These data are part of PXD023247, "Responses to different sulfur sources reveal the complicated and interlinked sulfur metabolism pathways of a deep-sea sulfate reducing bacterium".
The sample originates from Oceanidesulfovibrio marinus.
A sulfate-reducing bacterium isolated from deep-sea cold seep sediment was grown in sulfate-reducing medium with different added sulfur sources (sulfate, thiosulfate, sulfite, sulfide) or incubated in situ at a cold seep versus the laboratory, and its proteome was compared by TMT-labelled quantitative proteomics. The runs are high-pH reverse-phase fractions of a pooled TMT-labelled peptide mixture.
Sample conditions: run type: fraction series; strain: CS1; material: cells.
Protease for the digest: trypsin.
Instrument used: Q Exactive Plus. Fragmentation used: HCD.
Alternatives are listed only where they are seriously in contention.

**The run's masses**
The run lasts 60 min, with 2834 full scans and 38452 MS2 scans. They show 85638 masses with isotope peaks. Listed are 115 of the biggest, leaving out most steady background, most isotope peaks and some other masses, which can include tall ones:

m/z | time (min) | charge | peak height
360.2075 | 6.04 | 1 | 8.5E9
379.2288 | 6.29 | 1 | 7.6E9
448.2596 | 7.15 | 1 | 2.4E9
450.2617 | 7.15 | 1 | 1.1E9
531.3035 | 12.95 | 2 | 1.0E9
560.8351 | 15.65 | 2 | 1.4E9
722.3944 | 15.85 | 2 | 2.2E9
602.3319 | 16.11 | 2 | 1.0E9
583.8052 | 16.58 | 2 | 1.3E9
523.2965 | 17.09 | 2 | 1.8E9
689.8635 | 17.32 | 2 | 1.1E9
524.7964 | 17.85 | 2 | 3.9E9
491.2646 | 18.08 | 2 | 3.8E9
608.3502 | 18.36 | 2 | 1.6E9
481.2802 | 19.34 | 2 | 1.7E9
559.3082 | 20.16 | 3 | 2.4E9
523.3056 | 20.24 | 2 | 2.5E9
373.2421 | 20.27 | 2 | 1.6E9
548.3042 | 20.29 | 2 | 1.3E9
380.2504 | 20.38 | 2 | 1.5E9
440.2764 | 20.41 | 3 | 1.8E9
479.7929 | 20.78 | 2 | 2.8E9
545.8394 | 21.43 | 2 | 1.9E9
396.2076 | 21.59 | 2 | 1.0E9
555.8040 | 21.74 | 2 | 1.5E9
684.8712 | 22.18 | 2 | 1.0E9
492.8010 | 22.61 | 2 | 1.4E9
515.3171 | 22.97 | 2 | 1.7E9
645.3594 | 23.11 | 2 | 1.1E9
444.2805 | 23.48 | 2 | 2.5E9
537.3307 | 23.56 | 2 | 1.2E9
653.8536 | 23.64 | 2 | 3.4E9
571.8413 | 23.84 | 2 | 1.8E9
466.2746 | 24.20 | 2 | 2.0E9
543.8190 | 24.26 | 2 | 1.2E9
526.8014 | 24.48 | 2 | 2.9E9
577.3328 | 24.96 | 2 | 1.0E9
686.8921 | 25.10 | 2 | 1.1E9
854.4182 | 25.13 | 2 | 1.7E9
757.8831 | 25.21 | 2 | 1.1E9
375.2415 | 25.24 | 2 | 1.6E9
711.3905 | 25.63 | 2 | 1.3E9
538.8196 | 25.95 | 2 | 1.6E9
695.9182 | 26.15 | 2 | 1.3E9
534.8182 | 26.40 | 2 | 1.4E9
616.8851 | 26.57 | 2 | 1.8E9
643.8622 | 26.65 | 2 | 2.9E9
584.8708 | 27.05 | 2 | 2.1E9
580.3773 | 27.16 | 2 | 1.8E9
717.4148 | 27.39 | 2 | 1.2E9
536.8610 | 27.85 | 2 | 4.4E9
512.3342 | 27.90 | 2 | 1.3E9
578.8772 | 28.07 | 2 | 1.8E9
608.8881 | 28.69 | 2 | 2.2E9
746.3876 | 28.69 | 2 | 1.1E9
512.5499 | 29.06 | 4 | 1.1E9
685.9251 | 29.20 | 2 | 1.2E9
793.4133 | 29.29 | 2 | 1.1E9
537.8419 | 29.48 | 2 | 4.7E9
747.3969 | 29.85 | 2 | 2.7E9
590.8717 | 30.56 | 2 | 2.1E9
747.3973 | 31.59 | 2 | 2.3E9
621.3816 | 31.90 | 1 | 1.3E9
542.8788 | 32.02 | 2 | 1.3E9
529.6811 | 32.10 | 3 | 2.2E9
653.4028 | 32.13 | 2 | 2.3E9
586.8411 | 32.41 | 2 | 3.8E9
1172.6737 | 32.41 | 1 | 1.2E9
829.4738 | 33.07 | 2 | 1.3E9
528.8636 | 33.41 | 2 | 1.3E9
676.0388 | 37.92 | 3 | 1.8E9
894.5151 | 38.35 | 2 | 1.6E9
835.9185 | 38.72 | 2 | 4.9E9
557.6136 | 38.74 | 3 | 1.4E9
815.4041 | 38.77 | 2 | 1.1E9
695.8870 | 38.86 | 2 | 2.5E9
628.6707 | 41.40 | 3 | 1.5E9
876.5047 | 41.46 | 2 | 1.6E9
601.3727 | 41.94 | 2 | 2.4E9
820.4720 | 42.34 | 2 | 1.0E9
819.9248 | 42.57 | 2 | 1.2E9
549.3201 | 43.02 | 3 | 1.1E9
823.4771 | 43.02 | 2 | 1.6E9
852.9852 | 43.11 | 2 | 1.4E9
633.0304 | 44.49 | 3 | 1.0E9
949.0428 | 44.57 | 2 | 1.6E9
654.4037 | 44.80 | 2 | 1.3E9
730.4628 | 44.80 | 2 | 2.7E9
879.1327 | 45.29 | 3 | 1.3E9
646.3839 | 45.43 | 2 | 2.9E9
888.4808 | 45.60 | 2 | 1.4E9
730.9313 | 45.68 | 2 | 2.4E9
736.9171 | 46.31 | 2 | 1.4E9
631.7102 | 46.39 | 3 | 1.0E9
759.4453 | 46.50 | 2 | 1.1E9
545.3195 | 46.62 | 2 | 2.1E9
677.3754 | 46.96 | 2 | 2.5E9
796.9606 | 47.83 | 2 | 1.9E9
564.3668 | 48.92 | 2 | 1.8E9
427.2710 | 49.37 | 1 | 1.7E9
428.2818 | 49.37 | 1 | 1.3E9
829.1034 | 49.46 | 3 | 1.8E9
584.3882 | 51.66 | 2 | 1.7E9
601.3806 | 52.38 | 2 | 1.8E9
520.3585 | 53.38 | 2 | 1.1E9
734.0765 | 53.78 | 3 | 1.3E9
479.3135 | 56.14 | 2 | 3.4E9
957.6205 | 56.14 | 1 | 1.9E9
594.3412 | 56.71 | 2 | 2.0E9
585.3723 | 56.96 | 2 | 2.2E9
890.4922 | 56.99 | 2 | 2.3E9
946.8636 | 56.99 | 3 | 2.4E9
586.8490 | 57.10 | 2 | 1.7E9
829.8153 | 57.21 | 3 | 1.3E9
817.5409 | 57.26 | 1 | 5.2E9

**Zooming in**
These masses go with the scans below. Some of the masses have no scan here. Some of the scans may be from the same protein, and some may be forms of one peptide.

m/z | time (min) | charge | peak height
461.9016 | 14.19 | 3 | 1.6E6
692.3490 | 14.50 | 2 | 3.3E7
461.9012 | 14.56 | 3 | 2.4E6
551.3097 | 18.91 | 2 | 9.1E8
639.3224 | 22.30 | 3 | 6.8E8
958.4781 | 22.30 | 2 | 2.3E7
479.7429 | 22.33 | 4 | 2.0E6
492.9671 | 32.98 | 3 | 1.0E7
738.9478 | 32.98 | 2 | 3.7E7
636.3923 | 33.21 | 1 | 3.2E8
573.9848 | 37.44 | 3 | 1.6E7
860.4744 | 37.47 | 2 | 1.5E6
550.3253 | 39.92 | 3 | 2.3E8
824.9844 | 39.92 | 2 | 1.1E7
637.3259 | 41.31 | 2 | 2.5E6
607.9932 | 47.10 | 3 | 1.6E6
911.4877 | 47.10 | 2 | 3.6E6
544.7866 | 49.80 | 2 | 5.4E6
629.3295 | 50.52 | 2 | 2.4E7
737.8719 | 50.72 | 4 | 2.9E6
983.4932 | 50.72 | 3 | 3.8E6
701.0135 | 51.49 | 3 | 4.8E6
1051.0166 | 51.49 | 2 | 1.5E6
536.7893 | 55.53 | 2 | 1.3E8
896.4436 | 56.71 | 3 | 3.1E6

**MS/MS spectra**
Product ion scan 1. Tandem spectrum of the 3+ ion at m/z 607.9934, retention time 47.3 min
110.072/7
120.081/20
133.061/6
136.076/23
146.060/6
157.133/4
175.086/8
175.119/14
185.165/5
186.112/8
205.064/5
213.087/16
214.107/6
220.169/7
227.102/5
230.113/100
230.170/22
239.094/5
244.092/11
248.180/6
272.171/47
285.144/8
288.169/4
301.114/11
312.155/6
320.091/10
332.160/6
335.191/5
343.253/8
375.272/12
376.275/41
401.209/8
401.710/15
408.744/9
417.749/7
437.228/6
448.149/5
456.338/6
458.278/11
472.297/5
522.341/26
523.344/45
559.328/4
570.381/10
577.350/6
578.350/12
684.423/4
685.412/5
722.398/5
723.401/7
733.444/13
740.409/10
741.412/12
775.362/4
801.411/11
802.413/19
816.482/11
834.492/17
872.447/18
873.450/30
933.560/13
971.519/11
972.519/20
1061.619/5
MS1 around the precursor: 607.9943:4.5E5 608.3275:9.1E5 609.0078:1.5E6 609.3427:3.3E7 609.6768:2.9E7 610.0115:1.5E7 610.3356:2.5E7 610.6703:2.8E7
Assignment: [+229.1629]-IIGGYTVQDGM[+15.9949]IVPN (confidence 99%)
From: Acyl-CoA dehydrogenase (E8L03_08910, A0ABX6NEM8)
Fragment annotation: y1 at 133.061, immonium Y at 136.076, y2-NH3 at 213.087, y2 at 230.113, whole tag at 230.170, QDG internal at 301.114, y3-NH3 at 312.155, DGM[+15.9949] internal at 320.091, b1 at 343.253, QDGM[+15.9949] internal at 448.149, b2 at 456.338, b4 at 570.381, b5 at 733.444, b6-H2O at 816.482, b6 at 834.492, b7 at 933.560, b8 at 1061.619

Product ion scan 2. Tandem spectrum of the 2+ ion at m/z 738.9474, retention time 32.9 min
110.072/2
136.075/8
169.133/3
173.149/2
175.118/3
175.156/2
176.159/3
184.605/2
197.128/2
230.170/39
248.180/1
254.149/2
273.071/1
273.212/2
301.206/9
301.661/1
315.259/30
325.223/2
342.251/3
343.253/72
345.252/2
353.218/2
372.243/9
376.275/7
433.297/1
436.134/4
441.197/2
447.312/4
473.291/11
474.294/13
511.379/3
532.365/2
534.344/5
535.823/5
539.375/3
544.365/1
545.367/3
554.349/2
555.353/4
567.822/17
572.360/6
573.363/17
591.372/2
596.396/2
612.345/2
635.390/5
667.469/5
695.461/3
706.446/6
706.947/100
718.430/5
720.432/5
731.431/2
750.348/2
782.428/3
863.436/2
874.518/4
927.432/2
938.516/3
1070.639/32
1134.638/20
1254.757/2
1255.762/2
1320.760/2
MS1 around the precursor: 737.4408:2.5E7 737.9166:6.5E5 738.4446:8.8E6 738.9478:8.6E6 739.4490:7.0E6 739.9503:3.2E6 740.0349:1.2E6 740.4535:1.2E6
Assignment: [+229.1629]-IPVGVM[+15.9949]TSAK[+229.1629] (confidence 99%)
From: Acyl-CoA dehydrogenase (E8L03_08910, A0ABX6NEM8)
Fragment annotation: whole tag at 230.170, PVG internal at 254.149, a1 at 315.259, b1 at 343.253, PVGV internal at 353.218, y1 at 376.275, y2 at 447.312, a3 at 511.379, y3 at 534.344, y9-CH4SO^2 at 535.823, b3 at 539.375, y9^2 at 567.822, b4 at 596.396, y4 at 635.390, a5 at 667.469, b5 at 695.461, p-CH4SO^2 at 706.947, y5-CH4SO at 718.430, y5 at 782.428, y7-CH4SO at 874.518, y7 at 938.516, y9-CH4SO at 1070.639, y9 at 1134.638

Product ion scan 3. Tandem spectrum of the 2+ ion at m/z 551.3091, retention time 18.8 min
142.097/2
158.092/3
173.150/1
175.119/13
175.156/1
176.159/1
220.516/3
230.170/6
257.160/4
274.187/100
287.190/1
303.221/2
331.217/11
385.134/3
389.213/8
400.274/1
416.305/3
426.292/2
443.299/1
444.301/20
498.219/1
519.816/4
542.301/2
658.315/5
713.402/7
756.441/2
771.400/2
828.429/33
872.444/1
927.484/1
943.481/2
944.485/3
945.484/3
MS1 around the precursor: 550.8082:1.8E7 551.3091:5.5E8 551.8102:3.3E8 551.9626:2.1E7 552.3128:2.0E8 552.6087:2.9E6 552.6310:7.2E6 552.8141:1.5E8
Assignment: [+229.1629]-TLPGDDVR (confidence 98%)
From: Acyl-CoA dehydrogenase (E8L03_08910, A0ABX6NEM8)
Fragment annotation: y1-NH3 at 158.092, y1 at 175.119, whole tag at 230.170, y2-NH3 at 257.160, y2 at 274.187, a1 at 303.221, b1 at 331.217, PGDD internal at 385.134, y3 at 389.213, a2 at 416.305, b2-H2O at 426.292, b2 at 444.301, p-H2O^2 at 542.301, y6 at 658.315, b5 at 713.402, y7 at 771.400, b6 at 828.429

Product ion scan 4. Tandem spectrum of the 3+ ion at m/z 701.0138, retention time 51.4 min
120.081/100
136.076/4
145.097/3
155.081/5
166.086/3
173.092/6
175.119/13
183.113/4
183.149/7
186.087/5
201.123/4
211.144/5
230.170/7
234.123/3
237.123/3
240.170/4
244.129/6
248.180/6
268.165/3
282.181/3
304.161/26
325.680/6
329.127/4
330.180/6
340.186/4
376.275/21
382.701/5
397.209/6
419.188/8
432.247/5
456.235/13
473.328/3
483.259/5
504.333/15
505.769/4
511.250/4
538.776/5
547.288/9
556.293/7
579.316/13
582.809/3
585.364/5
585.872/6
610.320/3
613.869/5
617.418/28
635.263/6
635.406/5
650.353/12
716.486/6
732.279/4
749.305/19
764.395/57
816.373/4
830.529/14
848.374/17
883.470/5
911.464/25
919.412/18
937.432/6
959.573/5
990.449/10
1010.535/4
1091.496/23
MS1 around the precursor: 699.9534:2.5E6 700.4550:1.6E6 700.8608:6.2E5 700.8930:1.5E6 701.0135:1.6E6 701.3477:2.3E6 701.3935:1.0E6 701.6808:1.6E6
Assignment: [+229.1629]-MAFANFVTAAVNTDDER (confidence 99%)
From: Acyl-CoA dehydrogenase (E8L03_08910, A0ABX6NEM8)
Fragment annotation: immonium F at 120.081, TA-CO internal at 145.097, TA-H2O internal at 155.081, TA internal at 173.092, y1 at 175.119, VT-H2O internal at 183.113, AN internal at 186.087, VT internal at 201.123, whole tag at 230.170, TAA internal at 244.129, y2 at 304.161, y3 at 419.188, b2 at 432.247, b3 at 579.316, y5 at 635.263, b4 at 650.353, y6-NH3 at 732.279, y6 at 749.305, b5 at 764.395, y7 at 848.374, a6 at 883.470, b6 at 911.464, y8 at 919.412, y9 at 990.449, b7 at 1010.535, y10 at 1091.496

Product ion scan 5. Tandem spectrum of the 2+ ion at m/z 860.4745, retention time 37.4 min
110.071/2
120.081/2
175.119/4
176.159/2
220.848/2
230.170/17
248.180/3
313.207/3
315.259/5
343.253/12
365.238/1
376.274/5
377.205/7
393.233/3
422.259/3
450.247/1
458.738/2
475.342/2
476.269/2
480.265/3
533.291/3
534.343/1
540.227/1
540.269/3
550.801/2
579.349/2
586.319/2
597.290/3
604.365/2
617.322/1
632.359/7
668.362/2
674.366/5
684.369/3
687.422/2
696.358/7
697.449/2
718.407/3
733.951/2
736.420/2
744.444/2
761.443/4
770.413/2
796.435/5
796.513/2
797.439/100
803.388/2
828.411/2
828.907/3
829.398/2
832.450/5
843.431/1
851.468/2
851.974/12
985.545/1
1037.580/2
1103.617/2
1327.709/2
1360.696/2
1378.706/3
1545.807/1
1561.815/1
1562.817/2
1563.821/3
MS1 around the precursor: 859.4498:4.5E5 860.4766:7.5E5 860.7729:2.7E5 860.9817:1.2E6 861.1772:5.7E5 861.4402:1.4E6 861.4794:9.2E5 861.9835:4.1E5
Assignment: [+229.1629]-YSHGEIIAAVFQR (confidence 90%)
From: Acyl-CoA dehydrogenase (E8L03_08910, A0ABX6NEM8)
Fragment annotation: immonium H at 110.071, immonium F at 120.081, y1 at 175.119, whole tag at 230.170, a1 at 365.238, b1 at 393.233, y3 at 450.247, b6^2 at 458.738, b2 at 480.265, b8^2 at 550.801, b9^2 at 586.319, b3 at 617.322, y6-NH3 at 674.366, b5 at 803.388, p-H2O^2 at 851.468, y10 at 1103.617, y12 at 1327.709, b12 at 1545.807

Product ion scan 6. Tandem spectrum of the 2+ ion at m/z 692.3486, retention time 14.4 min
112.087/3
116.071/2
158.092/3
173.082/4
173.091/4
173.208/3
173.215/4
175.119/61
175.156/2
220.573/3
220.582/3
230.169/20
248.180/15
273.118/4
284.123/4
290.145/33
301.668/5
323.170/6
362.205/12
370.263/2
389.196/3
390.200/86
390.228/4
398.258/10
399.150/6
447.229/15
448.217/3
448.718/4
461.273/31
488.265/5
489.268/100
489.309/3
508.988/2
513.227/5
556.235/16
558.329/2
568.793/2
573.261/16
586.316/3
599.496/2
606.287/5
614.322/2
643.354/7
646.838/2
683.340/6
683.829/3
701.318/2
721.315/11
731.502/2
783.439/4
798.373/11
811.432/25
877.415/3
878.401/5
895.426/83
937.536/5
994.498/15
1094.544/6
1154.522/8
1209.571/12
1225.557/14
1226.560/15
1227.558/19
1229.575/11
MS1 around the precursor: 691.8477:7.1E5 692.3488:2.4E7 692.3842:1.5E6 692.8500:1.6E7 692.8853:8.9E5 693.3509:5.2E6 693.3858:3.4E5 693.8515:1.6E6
Assignment: [+229.1629]-C[+57.0215]VPPQPGEDR (confidence 99%)
From: Acyl-CoA dehydrogenase (E8L03_08910, A0ABX6NEM8)
Fragment annotation: immonium R-NH3 at 112.087, y1-NH3 at 158.092, y1 at 175.119, whole tag at 230.169, y2-NH3 at 273.118, PGE internal at 284.123, y2 at 290.145, PPQ internal at 323.170, a1 at 362.205, b1 at 390.200, PGED internal at 399.150, y8^2 at 448.217, a2 at 461.273, b2 at 489.268, y5-NH3 at 556.235, a3 at 558.329, y5 at 573.261, b3 at 586.316, PPQPGE internal at 606.287, p-H2O^2 at 683.340, p-NH3^2 at 683.829, y6 at 701.318, a5 at 783.439, y7 at 798.373, b5 at 811.432, y8-H2O at 877.415, y8-NH3 at 878.401, y8 at 895.426, y9 at 994.498, b8 at 1094.544, b9 at 1209.571

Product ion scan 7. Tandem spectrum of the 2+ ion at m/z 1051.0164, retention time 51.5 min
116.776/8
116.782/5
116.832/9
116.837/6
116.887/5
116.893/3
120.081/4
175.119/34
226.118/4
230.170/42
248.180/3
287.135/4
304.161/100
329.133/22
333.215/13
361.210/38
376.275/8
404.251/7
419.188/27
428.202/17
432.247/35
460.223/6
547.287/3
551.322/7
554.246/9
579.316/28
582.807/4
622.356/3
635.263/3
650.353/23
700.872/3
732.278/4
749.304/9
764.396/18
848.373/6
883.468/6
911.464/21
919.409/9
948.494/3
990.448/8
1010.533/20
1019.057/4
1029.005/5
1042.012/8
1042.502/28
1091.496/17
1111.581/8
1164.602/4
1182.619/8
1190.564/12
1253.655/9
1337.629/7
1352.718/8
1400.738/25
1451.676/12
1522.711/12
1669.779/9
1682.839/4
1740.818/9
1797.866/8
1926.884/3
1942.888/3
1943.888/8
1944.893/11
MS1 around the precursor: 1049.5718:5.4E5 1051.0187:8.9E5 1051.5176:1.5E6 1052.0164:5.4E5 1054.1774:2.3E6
The same neutral mass as scan 4, at another charge and at about the same time. Shared peaks include scan 4's y2, y3, y5, y6, y7, y8, y9 and y10.
Assignment: [+229.1629]-MAFANFVTAAVNTDDER (confidence 99%)
From: Acyl-CoA dehydrogenase (E8L03_08910, A0ABX6NEM8)
Fragment annotation: immonium F at 120.081, y1 at 175.119, whole tag at 230.170, y2-NH3 at 287.135, y2 at 304.161, a1 at 333.215, b1 at 361.210, a2 at 404.251, y3 at 419.188, b2 at 432.247, a3 at 551.322, b3 at 579.316, a4 at 622.356, y5 at 635.263, b4 at 650.353, y6-NH3 at 732.278, y6 at 749.304, b5 at 764.396, y7 at 848.373, a6 at 883.468, b6 at 911.464, y8 at 919.409, y9 at 990.448, b7 at 1010.533, p-H2O^2 at 1042.012, p-NH3^2 at 1042.502, y10 at 1091.496, b8 at 1111.581, b9-H2O at 1164.602, b9 at 1182.619, y11 at 1190.564, b10 at 1253.655, y12 at 1337.629, b11 at 1352.718, y13 at 1451.676, y14 at 1522.711, y15 at 1669.779, b14 at 1682.839, y16 at 1740.818, b15 at 1797.866

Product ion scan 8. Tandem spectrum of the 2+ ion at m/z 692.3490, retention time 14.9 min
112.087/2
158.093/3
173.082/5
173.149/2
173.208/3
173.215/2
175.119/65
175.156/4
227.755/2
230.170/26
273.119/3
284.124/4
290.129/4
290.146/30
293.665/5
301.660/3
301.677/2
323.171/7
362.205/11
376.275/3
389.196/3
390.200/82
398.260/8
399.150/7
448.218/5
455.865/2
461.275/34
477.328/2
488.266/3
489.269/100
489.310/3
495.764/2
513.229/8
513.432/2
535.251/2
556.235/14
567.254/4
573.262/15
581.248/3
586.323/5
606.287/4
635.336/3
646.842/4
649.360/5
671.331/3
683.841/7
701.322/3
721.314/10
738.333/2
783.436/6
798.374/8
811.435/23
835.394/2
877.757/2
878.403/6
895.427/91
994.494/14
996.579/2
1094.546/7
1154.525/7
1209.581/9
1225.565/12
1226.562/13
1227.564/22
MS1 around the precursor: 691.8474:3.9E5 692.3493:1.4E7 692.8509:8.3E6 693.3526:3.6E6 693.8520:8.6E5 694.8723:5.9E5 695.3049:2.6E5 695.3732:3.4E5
Same precursor as scan 6. Shared peaks include scan 6's y1, y2, y5, y6, y7, y8, y8^2 and y9.
Assignment: [+229.1629]-C[+57.0215]VPPQPGEDR (confidence 99%)
From: Acyl-CoA dehydrogenase (E8L03_08910, A0ABX6NEM8)
Fragment annotation: immonium R-NH3 at 112.087, y1-NH3 at 158.093, y1 at 175.119, whole tag at 230.170, y2-NH3 at 273.119, PGE internal at 284.124, y2 at 290.146, PPQ internal at 323.171, a1 at 362.205, b1 at 390.200, PGED internal at 399.150, y8^2 at 448.218, a2 at 461.275, b2 at 489.269, y5-NH3 at 556.235, y5 at 573.262, b3 at 586.323, PPQPGE internal at 606.287, p-NH3^2 at 683.841, y6 at 701.322, a5 at 783.436, y7 at 798.374, b5 at 811.435, y8-NH3 at 878.403, y8 at 895.427, y9 at 994.494, b8 at 1094.546, b9 at 1209.581

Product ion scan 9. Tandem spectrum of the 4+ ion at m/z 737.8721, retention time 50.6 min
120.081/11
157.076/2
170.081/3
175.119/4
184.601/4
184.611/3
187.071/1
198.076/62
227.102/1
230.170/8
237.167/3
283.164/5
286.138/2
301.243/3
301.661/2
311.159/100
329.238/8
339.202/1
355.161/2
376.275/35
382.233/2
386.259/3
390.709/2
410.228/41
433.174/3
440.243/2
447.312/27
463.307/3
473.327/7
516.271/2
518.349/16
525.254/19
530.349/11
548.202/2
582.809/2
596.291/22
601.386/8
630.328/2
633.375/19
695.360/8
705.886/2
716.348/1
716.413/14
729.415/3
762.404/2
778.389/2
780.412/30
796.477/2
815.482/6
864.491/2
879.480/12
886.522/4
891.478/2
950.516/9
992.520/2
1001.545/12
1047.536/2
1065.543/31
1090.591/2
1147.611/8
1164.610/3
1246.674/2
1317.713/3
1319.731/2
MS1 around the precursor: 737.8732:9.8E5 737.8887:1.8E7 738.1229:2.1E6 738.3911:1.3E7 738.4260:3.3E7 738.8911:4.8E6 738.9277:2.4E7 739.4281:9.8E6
Assignment: [+229.1629]-AFDASGLTGM[+15.9949]FM[+15.9949]EPEQGGFLAGPK[+229.1629] (confidence 90%)
From: Acyl-CoA dehydrogenase (E8L03_08910, A0ABX6NEM8)
Fragment annotation: immonium F at 120.081, whole tag at 230.170, y2^2 at 237.167, y1 at 376.275, y2 at 473.327, y3 at 530.349, y4 at 601.386, b6 at 778.389, b7 at 891.478, b8 at 992.520

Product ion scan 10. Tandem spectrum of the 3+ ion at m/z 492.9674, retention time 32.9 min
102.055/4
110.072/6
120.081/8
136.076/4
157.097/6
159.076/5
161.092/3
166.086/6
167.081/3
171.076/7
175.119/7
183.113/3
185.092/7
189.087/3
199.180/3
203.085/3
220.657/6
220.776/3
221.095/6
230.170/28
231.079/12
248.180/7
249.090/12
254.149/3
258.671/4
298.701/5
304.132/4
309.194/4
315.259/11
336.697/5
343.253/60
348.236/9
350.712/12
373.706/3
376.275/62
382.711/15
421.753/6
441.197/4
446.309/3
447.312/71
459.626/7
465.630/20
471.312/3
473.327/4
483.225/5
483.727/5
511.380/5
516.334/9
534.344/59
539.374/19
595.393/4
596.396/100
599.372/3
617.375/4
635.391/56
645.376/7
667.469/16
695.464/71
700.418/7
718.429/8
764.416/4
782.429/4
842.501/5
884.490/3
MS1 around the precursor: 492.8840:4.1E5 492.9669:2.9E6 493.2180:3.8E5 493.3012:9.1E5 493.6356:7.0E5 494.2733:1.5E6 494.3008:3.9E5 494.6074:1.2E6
Same neutral mass as scan 2, at another charge and at about the same time. Recurring here: that scan's b3, b4, b5, y1, y2, y3, y4 and y5.
Assignment: [+229.1629]-IPVGVM[+15.9949]TSAK[+229.1629] (confidence 99%)
From: Acyl-CoA dehydrogenase (E8L03_08910, A0ABX6NEM8)
Fragment annotation: VG internal at 157.097, SA internal at 159.076, TS-CO internal at 161.092, TS-H2O internal at 171.076, TS internal at 189.087, M[+15.9949]T-CO internal at 221.095, whole tag at 230.170, M[+15.9949]T-H2O internal at 231.079, M[+15.9949]T internal at 249.090, PVG internal at 254.149, y3-H2O^2 at 258.671, GVM[+15.9949] internal at 304.132, y4-H2O^2 at 309.194, a1 at 315.259, b1 at 343.253, y1 at 376.275, y5-H2O^2 at 382.711, y2 at 447.312, a3 at 511.380, y3-H2O at 516.334, y3 at 534.344, b3 at 539.374, b4 at 596.396, y4-H2O at 617.375, y4 at 635.391, a5 at 667.469, b5 at 695.464, y5-CH4SO at 718.429, y5-H2O at 764.416, y5 at 782.429, b6 at 842.501

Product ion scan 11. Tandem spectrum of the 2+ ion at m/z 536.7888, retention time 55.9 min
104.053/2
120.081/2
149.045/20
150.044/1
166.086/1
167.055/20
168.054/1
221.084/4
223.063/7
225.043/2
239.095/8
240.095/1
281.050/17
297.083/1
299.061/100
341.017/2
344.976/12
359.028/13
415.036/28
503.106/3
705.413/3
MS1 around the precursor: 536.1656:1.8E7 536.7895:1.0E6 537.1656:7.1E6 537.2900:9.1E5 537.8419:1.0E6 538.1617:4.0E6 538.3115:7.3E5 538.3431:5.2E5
Assignment: [+229.1629]-FITNMAF (confidence 60%) / anything else (confidence 40%)
From: Acyl-CoA dehydrogenase (E8L03_08910, A0ABX6NEM8), if the peptide is right
Fragment annotation: immonium M at 104.053, immonium F at 120.081, y1 at 166.086, b4 at 705.413

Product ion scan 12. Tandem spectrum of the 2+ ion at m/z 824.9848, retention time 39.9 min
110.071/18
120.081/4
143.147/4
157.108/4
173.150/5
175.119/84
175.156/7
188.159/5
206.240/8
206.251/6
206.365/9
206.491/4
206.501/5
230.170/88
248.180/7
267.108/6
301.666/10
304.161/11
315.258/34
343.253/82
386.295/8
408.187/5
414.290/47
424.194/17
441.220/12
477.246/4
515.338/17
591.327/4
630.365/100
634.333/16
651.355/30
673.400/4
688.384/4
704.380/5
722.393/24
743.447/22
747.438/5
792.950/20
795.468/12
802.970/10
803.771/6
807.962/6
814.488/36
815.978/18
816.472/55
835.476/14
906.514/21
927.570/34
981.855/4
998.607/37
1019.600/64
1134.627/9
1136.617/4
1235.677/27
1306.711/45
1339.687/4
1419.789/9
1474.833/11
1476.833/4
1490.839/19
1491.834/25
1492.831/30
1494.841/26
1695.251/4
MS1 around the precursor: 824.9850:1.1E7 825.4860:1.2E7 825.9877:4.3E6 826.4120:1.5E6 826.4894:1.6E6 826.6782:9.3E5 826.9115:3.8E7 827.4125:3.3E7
Assignment: [+229.1629]-LATDLALAPIHER (confidence 99%)
From: Acyl-CoA dehydrogenase (E8L03_08910, A0ABX6NEM8)
Fragment annotation: immonium H at 110.071, y1-H2O at 157.108, y1 at 175.119, whole tag at 230.170, HE internal at 267.108, y2 at 304.161, a1 at 315.258, b1 at 343.253, a2 at 386.295, b2 at 414.290, y3-NH3 at 424.194, y3 at 441.220, PIHE internal at 477.246, b3 at 515.338, b4 at 630.365, y5-NH3 at 634.333, y5 at 651.355, b11^2 at 673.400, y6-H2O at 704.380, y6 at 722.393, b5 at 743.447, b6 at 814.488, p-H2O^2 at 815.978, p-NH3^2 at 816.472, y7 at 835.476, y8 at 906.514, b7 at 927.570, b8 at 998.607, y9 at 1019.600, y10 at 1134.627, y11 at 1235.677, y12 at 1306.711, b12 at 1474.833

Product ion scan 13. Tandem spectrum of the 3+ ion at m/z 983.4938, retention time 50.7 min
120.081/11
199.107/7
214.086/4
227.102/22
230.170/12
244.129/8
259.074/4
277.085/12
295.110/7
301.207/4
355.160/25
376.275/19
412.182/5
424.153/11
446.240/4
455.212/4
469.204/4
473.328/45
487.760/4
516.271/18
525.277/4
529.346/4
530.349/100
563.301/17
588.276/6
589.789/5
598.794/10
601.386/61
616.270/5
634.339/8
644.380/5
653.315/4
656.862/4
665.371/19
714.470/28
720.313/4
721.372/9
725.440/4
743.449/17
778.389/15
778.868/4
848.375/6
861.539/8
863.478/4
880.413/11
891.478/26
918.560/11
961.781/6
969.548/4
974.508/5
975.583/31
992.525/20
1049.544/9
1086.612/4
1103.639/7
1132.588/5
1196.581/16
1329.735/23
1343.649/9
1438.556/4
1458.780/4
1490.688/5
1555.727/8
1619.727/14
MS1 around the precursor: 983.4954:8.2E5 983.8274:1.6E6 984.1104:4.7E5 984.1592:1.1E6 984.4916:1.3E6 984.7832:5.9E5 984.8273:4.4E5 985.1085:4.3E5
The same neutral mass as scan 9, in a different charge state and at about the same time. The peaks in common include scan 9's b6, b7, b8, y1, y2, y3 and y4.
Assignment: [+229.1629]-AFDASGLTGM[+15.9949]FM[+15.9949]EPEQGGFLAGPK[+229.1629] (confidence 99%)
From: Acyl-CoA dehydrogenase (E8L03_08910, A0ABX6NEM8)
Fragment annotation: immonium F at 120.081, EP-CO internal at 199.107, EP internal at 227.102, whole tag at 230.170, M[+15.9949]E-H2O internal at 259.074, M[+15.9949]E internal at 277.085, M[+15.9949]F internal at 295.110, b1 at 301.207, PEQ internal at 355.160, y1 at 376.275, PEQG internal at 412.182, FM[+15.9949]E internal at 424.153, PEQGG internal at 469.204, y2 at 473.328, y3 at 530.349, b3 at 563.301, y4 at 601.386, PEQGGF internal at 616.270, b4 at 634.339, y11-NH3^2 at 656.862, y11^2 at 665.371, y5 at 714.470, b5 at 721.372, b6 at 778.389, y6 at 861.539, a7 at 863.478, b7 at 891.478, y7 at 918.560, b8-H2O at 974.508, y8 at 975.583, b8 at 992.525, b9 at 1049.544, y9-NH3 at 1086.612, y9 at 1103.639, b10-CH4SO at 1132.588, b10 at 1196.581, y11 at 1329.735, b11 at 1343.649, y12 at 1458.780, b12 at 1490.688, b13-CH4SO at 1555.727, b13 at 1619.727

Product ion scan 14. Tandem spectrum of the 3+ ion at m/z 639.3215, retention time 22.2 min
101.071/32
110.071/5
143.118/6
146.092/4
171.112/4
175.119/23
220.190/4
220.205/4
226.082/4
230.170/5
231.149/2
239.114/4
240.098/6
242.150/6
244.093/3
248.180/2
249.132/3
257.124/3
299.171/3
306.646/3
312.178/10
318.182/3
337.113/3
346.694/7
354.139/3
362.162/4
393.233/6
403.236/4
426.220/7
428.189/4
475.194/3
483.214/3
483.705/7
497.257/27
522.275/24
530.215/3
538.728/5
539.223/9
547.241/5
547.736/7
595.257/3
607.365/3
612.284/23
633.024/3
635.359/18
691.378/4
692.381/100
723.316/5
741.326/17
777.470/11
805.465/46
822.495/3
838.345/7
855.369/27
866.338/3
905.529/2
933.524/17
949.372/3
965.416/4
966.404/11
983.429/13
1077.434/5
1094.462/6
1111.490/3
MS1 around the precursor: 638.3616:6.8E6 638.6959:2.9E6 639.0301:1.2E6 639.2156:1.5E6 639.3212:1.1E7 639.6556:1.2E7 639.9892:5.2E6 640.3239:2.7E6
Assignment: [+229.1629]-YELGLQQNEDANHR (confidence 99%)
From: Acyl-CoA dehydrogenase (E8L03_08910, A0ABX6NEM8)
Fragment annotation: immonium Q at 101.071, immonium H at 110.071, LG-CO internal at 143.118, LG internal at 171.112, y1 at 175.119, NE-H2O internal at 226.082, whole tag at 230.170, LQ internal at 242.150, NE internal at 244.093, y4^2 at 249.132, QQ internal at 257.124, GLQ internal at 299.171, y5^2 at 306.646, y2 at 312.178, y6-H2O^2 at 362.162, b1 at 393.233, y3 at 426.220, y7^2 at 428.189, y8-H2O^2 at 483.214, y8-NH3^2 at 483.705, y4 at 497.257, b2 at 522.275, y9-H2O^2 at 547.241, y9-NH3^2 at 547.736, y5-NH3 at 595.257, a3 at 607.365, y5 at 612.284, b3 at 635.359, b4 at 692.381, y6-H2O at 723.316, y6 at 741.326, a5 at 777.470, b5 at 805.465, y7-NH3 at 838.345, y7 at 855.369, a6 at 905.529, b6 at 933.524, y8-H2O at 965.416, y8-NH3 at 966.404, y8 at 983.429, y9-NH3 at 1094.462, y9 at 1111.490

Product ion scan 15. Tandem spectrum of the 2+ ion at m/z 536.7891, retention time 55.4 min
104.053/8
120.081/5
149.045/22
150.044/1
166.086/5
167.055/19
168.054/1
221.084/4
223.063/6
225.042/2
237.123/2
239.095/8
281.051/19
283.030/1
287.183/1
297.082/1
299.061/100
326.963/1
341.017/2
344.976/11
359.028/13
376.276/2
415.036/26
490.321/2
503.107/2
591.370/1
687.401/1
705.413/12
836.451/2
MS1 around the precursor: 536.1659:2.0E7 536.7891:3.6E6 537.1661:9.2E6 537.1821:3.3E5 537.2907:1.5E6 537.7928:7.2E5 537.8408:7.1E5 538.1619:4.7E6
Assignment: [+229.1629]-FITNMAF (confidence 80%) / anything else (confidence 20%)
From: Acyl-CoA dehydrogenase (E8L03_08910, A0ABX6NEM8), if the peptide is right
Fragment annotation: immonium M at 104.053, immonium F at 120.081, y1 at 166.086, y2 at 237.123, b2 at 490.321, b3 at 591.370, b4-H2O at 687.401, b4 at 705.413, b5 at 836.451

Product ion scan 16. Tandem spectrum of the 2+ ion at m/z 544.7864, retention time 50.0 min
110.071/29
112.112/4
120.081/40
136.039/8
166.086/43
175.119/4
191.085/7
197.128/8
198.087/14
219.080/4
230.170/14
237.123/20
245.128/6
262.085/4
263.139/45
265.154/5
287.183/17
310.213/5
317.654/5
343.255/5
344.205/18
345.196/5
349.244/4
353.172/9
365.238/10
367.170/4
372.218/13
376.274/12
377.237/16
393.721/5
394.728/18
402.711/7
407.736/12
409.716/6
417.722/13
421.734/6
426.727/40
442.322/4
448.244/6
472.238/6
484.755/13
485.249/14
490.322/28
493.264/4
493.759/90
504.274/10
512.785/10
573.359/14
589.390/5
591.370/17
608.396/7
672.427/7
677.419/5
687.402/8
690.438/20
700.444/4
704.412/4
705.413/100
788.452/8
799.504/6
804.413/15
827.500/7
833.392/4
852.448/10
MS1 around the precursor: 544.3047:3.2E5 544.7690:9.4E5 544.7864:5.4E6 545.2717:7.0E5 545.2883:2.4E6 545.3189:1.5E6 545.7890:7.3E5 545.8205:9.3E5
Assignment: [+229.1629]-FITNM[+15.9949]AF (confidence 99%)
From: Acyl-CoA dehydrogenase (E8L03_08910, A0ABX6NEM8)
Fragment annotation: immonium F at 120.081, y1 at 166.086, whole tag at 230.170, y2 at 237.123, a1 at 349.244, b1 at 377.237, b2 at 490.322, p-CH4SO^2 at 512.785, b3-H2O at 573.359, b3 at 591.370, a4 at 677.419, b4-H2O at 687.402, b4 at 705.413, b5-CH4SO at 788.452, b5 at 852.448

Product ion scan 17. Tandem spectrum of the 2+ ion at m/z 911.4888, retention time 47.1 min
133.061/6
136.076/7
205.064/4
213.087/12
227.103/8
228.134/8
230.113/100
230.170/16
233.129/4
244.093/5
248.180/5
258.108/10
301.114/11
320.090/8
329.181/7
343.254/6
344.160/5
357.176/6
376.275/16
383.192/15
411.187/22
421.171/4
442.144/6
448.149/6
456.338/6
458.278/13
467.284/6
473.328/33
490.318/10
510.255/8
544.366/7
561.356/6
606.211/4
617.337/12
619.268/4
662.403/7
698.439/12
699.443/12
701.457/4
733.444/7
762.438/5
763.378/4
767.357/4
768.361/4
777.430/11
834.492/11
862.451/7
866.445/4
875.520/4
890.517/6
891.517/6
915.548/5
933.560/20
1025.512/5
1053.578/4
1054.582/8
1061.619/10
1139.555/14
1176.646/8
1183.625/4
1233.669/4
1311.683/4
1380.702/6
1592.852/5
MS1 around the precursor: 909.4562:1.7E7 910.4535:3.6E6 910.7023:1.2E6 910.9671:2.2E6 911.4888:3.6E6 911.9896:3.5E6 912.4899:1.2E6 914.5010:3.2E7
The same neutral mass as scan 1, at another charge and at about the same time. Recurring here: that scan's b1, b2, b5, b6, b7, b8, y1 and y2.
Assignment: [+229.1629]-IIGGYTVQDGM[+15.9949]IVPN (confidence 99%)
From: Acyl-CoA dehydrogenase (E8L03_08910, A0ABX6NEM8)
Fragment annotation: y1 at 133.061, immonium Y at 136.076, y2-NH3 at 213.087, IGG internal at 228.134, y2 at 230.113, whole tag at 230.170, QDG internal at 301.114, DGM[+15.9949] internal at 320.090, y3 at 329.181, b1 at 343.254, QDGM[+15.9949] internal at 448.149, b2 at 456.338, b5 at 733.444, b6 at 834.492, b7-H2O at 915.548, b7 at 933.560, b8 at 1061.619, b9 at 1176.646, b10 at 1233.669, b11 at 1380.702, b13 at 1592.852

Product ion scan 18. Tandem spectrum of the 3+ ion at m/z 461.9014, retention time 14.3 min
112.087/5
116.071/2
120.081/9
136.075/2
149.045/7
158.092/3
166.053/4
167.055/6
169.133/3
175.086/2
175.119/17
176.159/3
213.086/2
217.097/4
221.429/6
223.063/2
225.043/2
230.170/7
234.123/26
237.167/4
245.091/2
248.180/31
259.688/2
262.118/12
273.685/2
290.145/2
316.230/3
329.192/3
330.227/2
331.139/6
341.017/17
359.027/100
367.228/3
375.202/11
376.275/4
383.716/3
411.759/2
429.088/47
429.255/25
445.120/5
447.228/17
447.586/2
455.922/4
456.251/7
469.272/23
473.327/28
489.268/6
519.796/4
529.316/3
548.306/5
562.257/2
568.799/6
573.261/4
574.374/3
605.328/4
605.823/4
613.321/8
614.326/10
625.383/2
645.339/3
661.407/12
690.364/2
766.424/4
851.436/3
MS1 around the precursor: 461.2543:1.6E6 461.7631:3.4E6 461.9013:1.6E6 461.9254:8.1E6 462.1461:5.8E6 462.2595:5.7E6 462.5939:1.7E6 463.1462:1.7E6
The same neutral mass as scan 6, at another charge and at about the same time. Recurring here: scan 6's b2, y1, y2 and y5.
Assignment: [+229.1629]-C[+57.0215]VPPQPGEDR (confidence 90%)
From: Acyl-CoA dehydrogenase (E8L03_08910, A0ABX6NEM8)
Fragment annotation: immonium R-NH3 at 112.087, y1-NH3 at 158.092, y1 at 175.119, whole tag at 230.170, y2 at 290.145, b2 at 489.268, y5 at 573.261

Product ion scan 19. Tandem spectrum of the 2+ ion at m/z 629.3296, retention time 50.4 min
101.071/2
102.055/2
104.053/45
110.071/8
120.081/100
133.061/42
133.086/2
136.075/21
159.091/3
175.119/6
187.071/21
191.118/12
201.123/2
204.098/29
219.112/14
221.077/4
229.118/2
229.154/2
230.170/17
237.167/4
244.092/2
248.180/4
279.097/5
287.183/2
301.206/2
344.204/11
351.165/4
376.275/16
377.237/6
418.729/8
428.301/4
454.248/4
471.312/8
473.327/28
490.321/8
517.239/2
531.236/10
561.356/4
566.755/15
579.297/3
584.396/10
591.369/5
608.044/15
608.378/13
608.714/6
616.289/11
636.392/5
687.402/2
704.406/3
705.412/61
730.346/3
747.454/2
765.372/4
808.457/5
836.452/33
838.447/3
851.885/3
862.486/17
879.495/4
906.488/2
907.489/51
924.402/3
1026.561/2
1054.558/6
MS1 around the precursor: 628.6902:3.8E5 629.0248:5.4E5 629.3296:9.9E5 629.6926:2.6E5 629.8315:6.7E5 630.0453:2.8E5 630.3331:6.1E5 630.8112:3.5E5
Compared with scan 16, the neutral mass is about 169.09 Da heavier. Shared peaks include that scan's b1, b2, b3 and b4.
Assignment: [+229.1629]-FITNMAFAN (confidence 99%)
From: Acyl-CoA dehydrogenase (E8L03_08910, A0ABX6NEM8)
Fragment annotation: immonium M at 104.053, immonium F at 120.081, y1 at 133.061, y2-NH3 at 187.071, AF-CO internal at 191.118, y2 at 204.098, AF internal at 219.112, whole tag at 230.170, y3 at 351.165, b1 at 377.237, b2 at 490.321, b3 at 591.369, b4-H2O at 687.402, b4 at 705.412, a5 at 808.457, b5 at 836.452, a6 at 879.495, b6 at 907.489, a7 at 1026.561, b7 at 1054.558

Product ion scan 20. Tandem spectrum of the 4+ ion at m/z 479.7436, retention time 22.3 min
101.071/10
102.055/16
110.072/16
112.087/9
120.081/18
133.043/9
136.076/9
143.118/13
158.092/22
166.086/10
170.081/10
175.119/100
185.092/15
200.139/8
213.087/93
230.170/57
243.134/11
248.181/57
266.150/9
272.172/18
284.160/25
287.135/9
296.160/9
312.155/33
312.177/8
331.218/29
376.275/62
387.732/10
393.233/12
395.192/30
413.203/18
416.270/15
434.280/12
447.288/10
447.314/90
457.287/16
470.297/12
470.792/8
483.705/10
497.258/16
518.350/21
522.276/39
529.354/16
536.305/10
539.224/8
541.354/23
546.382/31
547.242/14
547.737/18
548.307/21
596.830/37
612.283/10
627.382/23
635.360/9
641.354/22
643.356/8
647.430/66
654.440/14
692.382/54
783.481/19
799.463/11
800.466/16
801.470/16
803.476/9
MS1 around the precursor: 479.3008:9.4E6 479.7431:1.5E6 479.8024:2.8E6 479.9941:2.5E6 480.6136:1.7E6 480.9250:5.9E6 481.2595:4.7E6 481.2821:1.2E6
Same neutral mass as scan 14, in a different charge state and at about the same time. The peaks in common include scan 14's b1, b2, b3, b4, y1, y2, y4 and y5.
Assignment: [+229.1629]-YELGLQQNEDANHR (confidence 99%)
From: Acyl-CoA dehydrogenase (E8L03_08910, A0ABX6NEM8)
Fragment annotation: immonium Q at 101.071, immonium E at 102.055, immonium H at 110.072, immonium R-NH3 at 112.087, immonium Y at 136.076, y1-NH3 at 158.092, y1 at 175.119, whole tag at 230.170, y2 at 312.177, b1 at 393.233, y8-NH3^2 at 483.705, y4 at 497.258, b2 at 522.276, y9-H2O^2 at 547.242, y9-NH3^2 at 547.737, y5 at 612.283, b3 at 635.360, b4 at 692.382

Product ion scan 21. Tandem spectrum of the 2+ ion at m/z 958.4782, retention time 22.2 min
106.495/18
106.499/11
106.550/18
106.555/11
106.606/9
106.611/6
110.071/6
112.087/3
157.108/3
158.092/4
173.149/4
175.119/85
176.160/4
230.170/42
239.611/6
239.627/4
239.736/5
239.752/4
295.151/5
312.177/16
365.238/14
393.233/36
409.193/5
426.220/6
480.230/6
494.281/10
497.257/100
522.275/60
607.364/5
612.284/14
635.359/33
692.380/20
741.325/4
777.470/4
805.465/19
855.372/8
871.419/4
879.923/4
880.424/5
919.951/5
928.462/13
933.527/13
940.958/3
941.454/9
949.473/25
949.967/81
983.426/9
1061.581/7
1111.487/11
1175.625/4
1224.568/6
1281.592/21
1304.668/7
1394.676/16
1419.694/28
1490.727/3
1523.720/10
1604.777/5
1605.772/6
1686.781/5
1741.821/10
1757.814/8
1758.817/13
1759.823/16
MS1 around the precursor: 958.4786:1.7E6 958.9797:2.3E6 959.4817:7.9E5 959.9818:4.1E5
The same neutral mass as scan 14, in a different charge state and at about the same time. Recurring here: that scan's y2, y3, y4, y5, y6, y7, y8 and y9.
Assignment: [+229.1629]-YELGLQQNEDANHR (confidence 99%)
From: Acyl-CoA dehydrogenase (E8L03_08910, A0ABX6NEM8)
Fragment annotation: immonium H at 110.071, immonium R-NH3 at 112.087, y1-H2O at 157.108, y1-NH3 at 158.092, y1 at 175.119, whole tag at 230.170, y2-NH3 at 295.151, y2 at 312.177, a1 at 365.238, b1 at 393.233, y3-NH3 at 409.193, y3 at 426.220, y4-NH3 at 480.230, a2 at 494.281, y4 at 497.257, b2 at 522.275, a3 at 607.364, y5 at 612.284, b3 at 635.359, b4 at 692.380, y6 at 741.325, a5 at 777.470, b5 at 805.465, y7 at 855.372, b13^2 at 871.419, b6 at 933.527, p-H2O^2 at 949.473, p-NH3^2 at 949.967, y8 at 983.426, b7 at 1061.581, y9 at 1111.487, b8 at 1175.625, y10 at 1224.568, y11 at 1281.592, b9 at 1304.668, y12 at 1394.676, b10 at 1419.694, b11 at 1490.727, y13 at 1523.720, b12 at 1604.777, b12 isotope at 1605.772, b13 at 1741.821

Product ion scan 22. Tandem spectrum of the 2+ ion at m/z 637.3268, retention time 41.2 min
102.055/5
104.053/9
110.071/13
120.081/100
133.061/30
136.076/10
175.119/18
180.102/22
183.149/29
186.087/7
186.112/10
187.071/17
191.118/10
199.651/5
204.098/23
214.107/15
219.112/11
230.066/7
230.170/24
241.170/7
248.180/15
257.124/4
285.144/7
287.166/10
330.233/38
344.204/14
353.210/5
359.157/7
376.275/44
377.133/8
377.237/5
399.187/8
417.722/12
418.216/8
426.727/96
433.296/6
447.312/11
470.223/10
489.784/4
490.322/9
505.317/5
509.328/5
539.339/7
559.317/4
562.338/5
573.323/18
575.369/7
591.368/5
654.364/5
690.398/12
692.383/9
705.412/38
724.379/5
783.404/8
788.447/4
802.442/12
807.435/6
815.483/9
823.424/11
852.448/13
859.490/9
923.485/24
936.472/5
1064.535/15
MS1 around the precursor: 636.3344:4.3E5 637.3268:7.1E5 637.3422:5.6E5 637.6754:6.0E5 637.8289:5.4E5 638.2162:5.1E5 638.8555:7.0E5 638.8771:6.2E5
Compared with scan 19, the neutral mass is about 15.99 Da heavier. Recurring here: that scan's b1, b2, b3, b4, y1 and y2. Moved by the same mass: that scan's b5 to 852.448, b6 to 923.485.
Assignment: [+229.1629]-FITNM[+15.9949]AFAN (confidence 99%)
From: Acyl-CoA dehydrogenase (E8L03_08910, A0ABX6NEM8)
Fragment annotation: immonium M at 104.053, immonium F at 120.081, y1 at 133.061, y2-H2O at 186.087, y2-NH3 at 187.071, y2 at 204.098, whole tag at 230.170, b1 at 377.237, b2 at 490.322, b3 at 591.368, b4 at 705.412, b5-CH4SO at 788.447, b5 at 852.448, b6-CH4SO at 859.490, b6 at 923.485

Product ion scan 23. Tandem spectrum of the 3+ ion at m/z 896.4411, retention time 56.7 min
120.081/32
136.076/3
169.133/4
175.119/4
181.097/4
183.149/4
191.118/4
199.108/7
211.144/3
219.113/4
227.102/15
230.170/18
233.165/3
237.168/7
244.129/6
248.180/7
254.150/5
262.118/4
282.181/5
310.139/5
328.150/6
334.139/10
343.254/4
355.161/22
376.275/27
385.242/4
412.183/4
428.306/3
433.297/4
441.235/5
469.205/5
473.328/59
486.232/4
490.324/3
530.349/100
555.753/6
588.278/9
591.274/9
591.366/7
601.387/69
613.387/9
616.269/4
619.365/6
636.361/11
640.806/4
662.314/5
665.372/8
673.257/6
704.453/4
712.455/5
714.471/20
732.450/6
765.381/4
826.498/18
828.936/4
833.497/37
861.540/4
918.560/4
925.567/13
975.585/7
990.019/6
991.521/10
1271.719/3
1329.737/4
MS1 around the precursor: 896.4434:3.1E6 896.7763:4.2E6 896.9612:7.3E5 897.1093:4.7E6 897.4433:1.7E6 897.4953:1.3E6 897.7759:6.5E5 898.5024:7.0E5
Against scan 9, the neutral mass is about 261.16 Da lighter. Shared peaks include that scan's y1, y2, y2^2, y3 and y4.
Assignment: AFDASGLTGMFMEPEQGGFLAGPK[+229.1629] (confidence 99%)
From: Acyl-CoA dehydrogenase (E8L03_08910, A0ABX6NEM8)
Fragment annotation: immonium F at 120.081, a2 at 191.118, EP-CO internal at 199.108, b2 at 219.113, EP internal at 227.102, whole tag at 230.170, y2^2 at 237.168, GGF internal at 262.118, b3 at 334.139, PEQ internal at 355.161, y1 at 376.275, PEQG internal at 412.183, PEQGG internal at 469.205, y2 at 473.328, y3 at 530.349, y4 at 601.387, PEQGGF internal at 616.269, b7 at 662.314, y11^2 at 665.372, y5 at 714.471, y6 at 861.540, y7 at 918.560, y8 at 975.585, y11 at 1329.737

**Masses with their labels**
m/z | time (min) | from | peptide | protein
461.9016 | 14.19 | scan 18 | [+229.1629]-C[+57.0215]VPPQPGEDR | Acyl-CoA dehydrogenase (A0ABX6NEM8)
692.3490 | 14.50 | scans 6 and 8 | [+229.1629]-C[+57.0215]VPPQPGEDR | Acyl-CoA dehydrogenase (A0ABX6NEM8)
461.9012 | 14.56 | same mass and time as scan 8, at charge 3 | [+229.1629]-C[+57.0215]VPPQPGEDR | Acyl-CoA dehydrogenase (A0ABX6NEM8)
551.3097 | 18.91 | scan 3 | [+229.1629]-TLPGDDVR | Acyl-CoA dehydrogenase (A0ABX6NEM8)
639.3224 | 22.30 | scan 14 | [+229.1629]-YELGLQQNEDANHR | Acyl-CoA dehydrogenase (A0ABX6NEM8)
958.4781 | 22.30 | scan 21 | [+229.1629]-YELGLQQNEDANHR | Acyl-CoA dehydrogenase (A0ABX6NEM8)
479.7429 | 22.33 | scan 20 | [+229.1629]-YELGLQQNEDANHR | Acyl-CoA dehydrogenase (A0ABX6NEM8)
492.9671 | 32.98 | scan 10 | [+229.1629]-IPVGVM[+15.9949]TSAK[+229.1629] | Acyl-CoA dehydrogenase (A0ABX6NEM8)
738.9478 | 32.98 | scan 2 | [+229.1629]-IPVGVM[+15.9949]TSAK[+229.1629] | Acyl-CoA dehydrogenase (A0ABX6NEM8)
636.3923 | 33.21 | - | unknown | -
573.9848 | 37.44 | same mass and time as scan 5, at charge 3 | [+229.1629]-YSHGEIIAAVFQR | Acyl-CoA dehydrogenase (A0ABX6NEM8)
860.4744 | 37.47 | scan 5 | [+229.1629]-YSHGEIIAAVFQR | Acyl-CoA dehydrogenase (A0ABX6NEM8)
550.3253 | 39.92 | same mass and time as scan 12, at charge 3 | [+229.1629]-LATDLALAPIHER | Acyl-CoA dehydrogenase (A0ABX6NEM8)
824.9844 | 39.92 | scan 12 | [+229.1629]-LATDLALAPIHER | Acyl-CoA dehydrogenase (A0ABX6NEM8)
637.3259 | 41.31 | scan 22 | [+229.1629]-FITNM[+15.9949]AFAN | Acyl-CoA dehydrogenase (A0ABX6NEM8)
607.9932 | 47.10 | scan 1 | [+229.1629]-IIGGYTVQDGM[+15.9949]IVPN | Acyl-CoA dehydrogenase (A0ABX6NEM8)
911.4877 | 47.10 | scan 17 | [+229.1629]-IIGGYTVQDGM[+15.9949]IVPN | Acyl-CoA dehydrogenase (A0ABX6NEM8)
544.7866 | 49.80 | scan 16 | [+229.1629]-FITNM[+15.9949]AF | Acyl-CoA dehydrogenase (A0ABX6NEM8)
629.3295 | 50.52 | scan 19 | [+229.1629]-FITNMAFAN | Acyl-CoA dehydrogenase (A0ABX6NEM8)
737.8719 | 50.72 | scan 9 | [+229.1629]-AFDASGLTGM[+15.9949]FM[+15.9949]EPEQGGFLAGPK[+229.1629] | Acyl-CoA dehydrogenase (A0ABX6NEM8)
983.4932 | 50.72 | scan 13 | [+229.1629]-AFDASGLTGM[+15.9949]FM[+15.9949]EPEQGGFLAGPK[+229.1629] | Acyl-CoA dehydrogenase (A0ABX6NEM8)
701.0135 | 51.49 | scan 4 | [+229.1629]-MAFANFVTAAVNTDDER | Acyl-CoA dehydrogenase (A0ABX6NEM8)
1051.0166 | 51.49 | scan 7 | [+229.1629]-MAFANFVTAAVNTDDER | Acyl-CoA dehydrogenase (A0ABX6NEM8)
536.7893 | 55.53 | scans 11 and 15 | [+229.1629]-FITNMAF (uncertain) | Acyl-CoA dehydrogenase (A0ABX6NEM8), if the peptide is right
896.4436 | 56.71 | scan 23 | AFDASGLTGMFMEPEQGGFLAGPK[+229.1629] | Acyl-CoA dehydrogenase (A0ABX6NEM8)

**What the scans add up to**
- Scans 1, 2, 3, 4, 5, 6, 7, 8, 9, 10, 12, 13, 14, 16, 17, 18, 19, 20, 21, 22 and 23: 11 peptides of Acyl-CoA dehydrogenase (E8L03_08910, A0ABX6NEM8). These scans cover residues 6-13, 64-87, 110-122, 135-144, 192-212, 259-286, 289-298 and 326-339 of its 700 residues. Scans 11 and 15 may belong here too.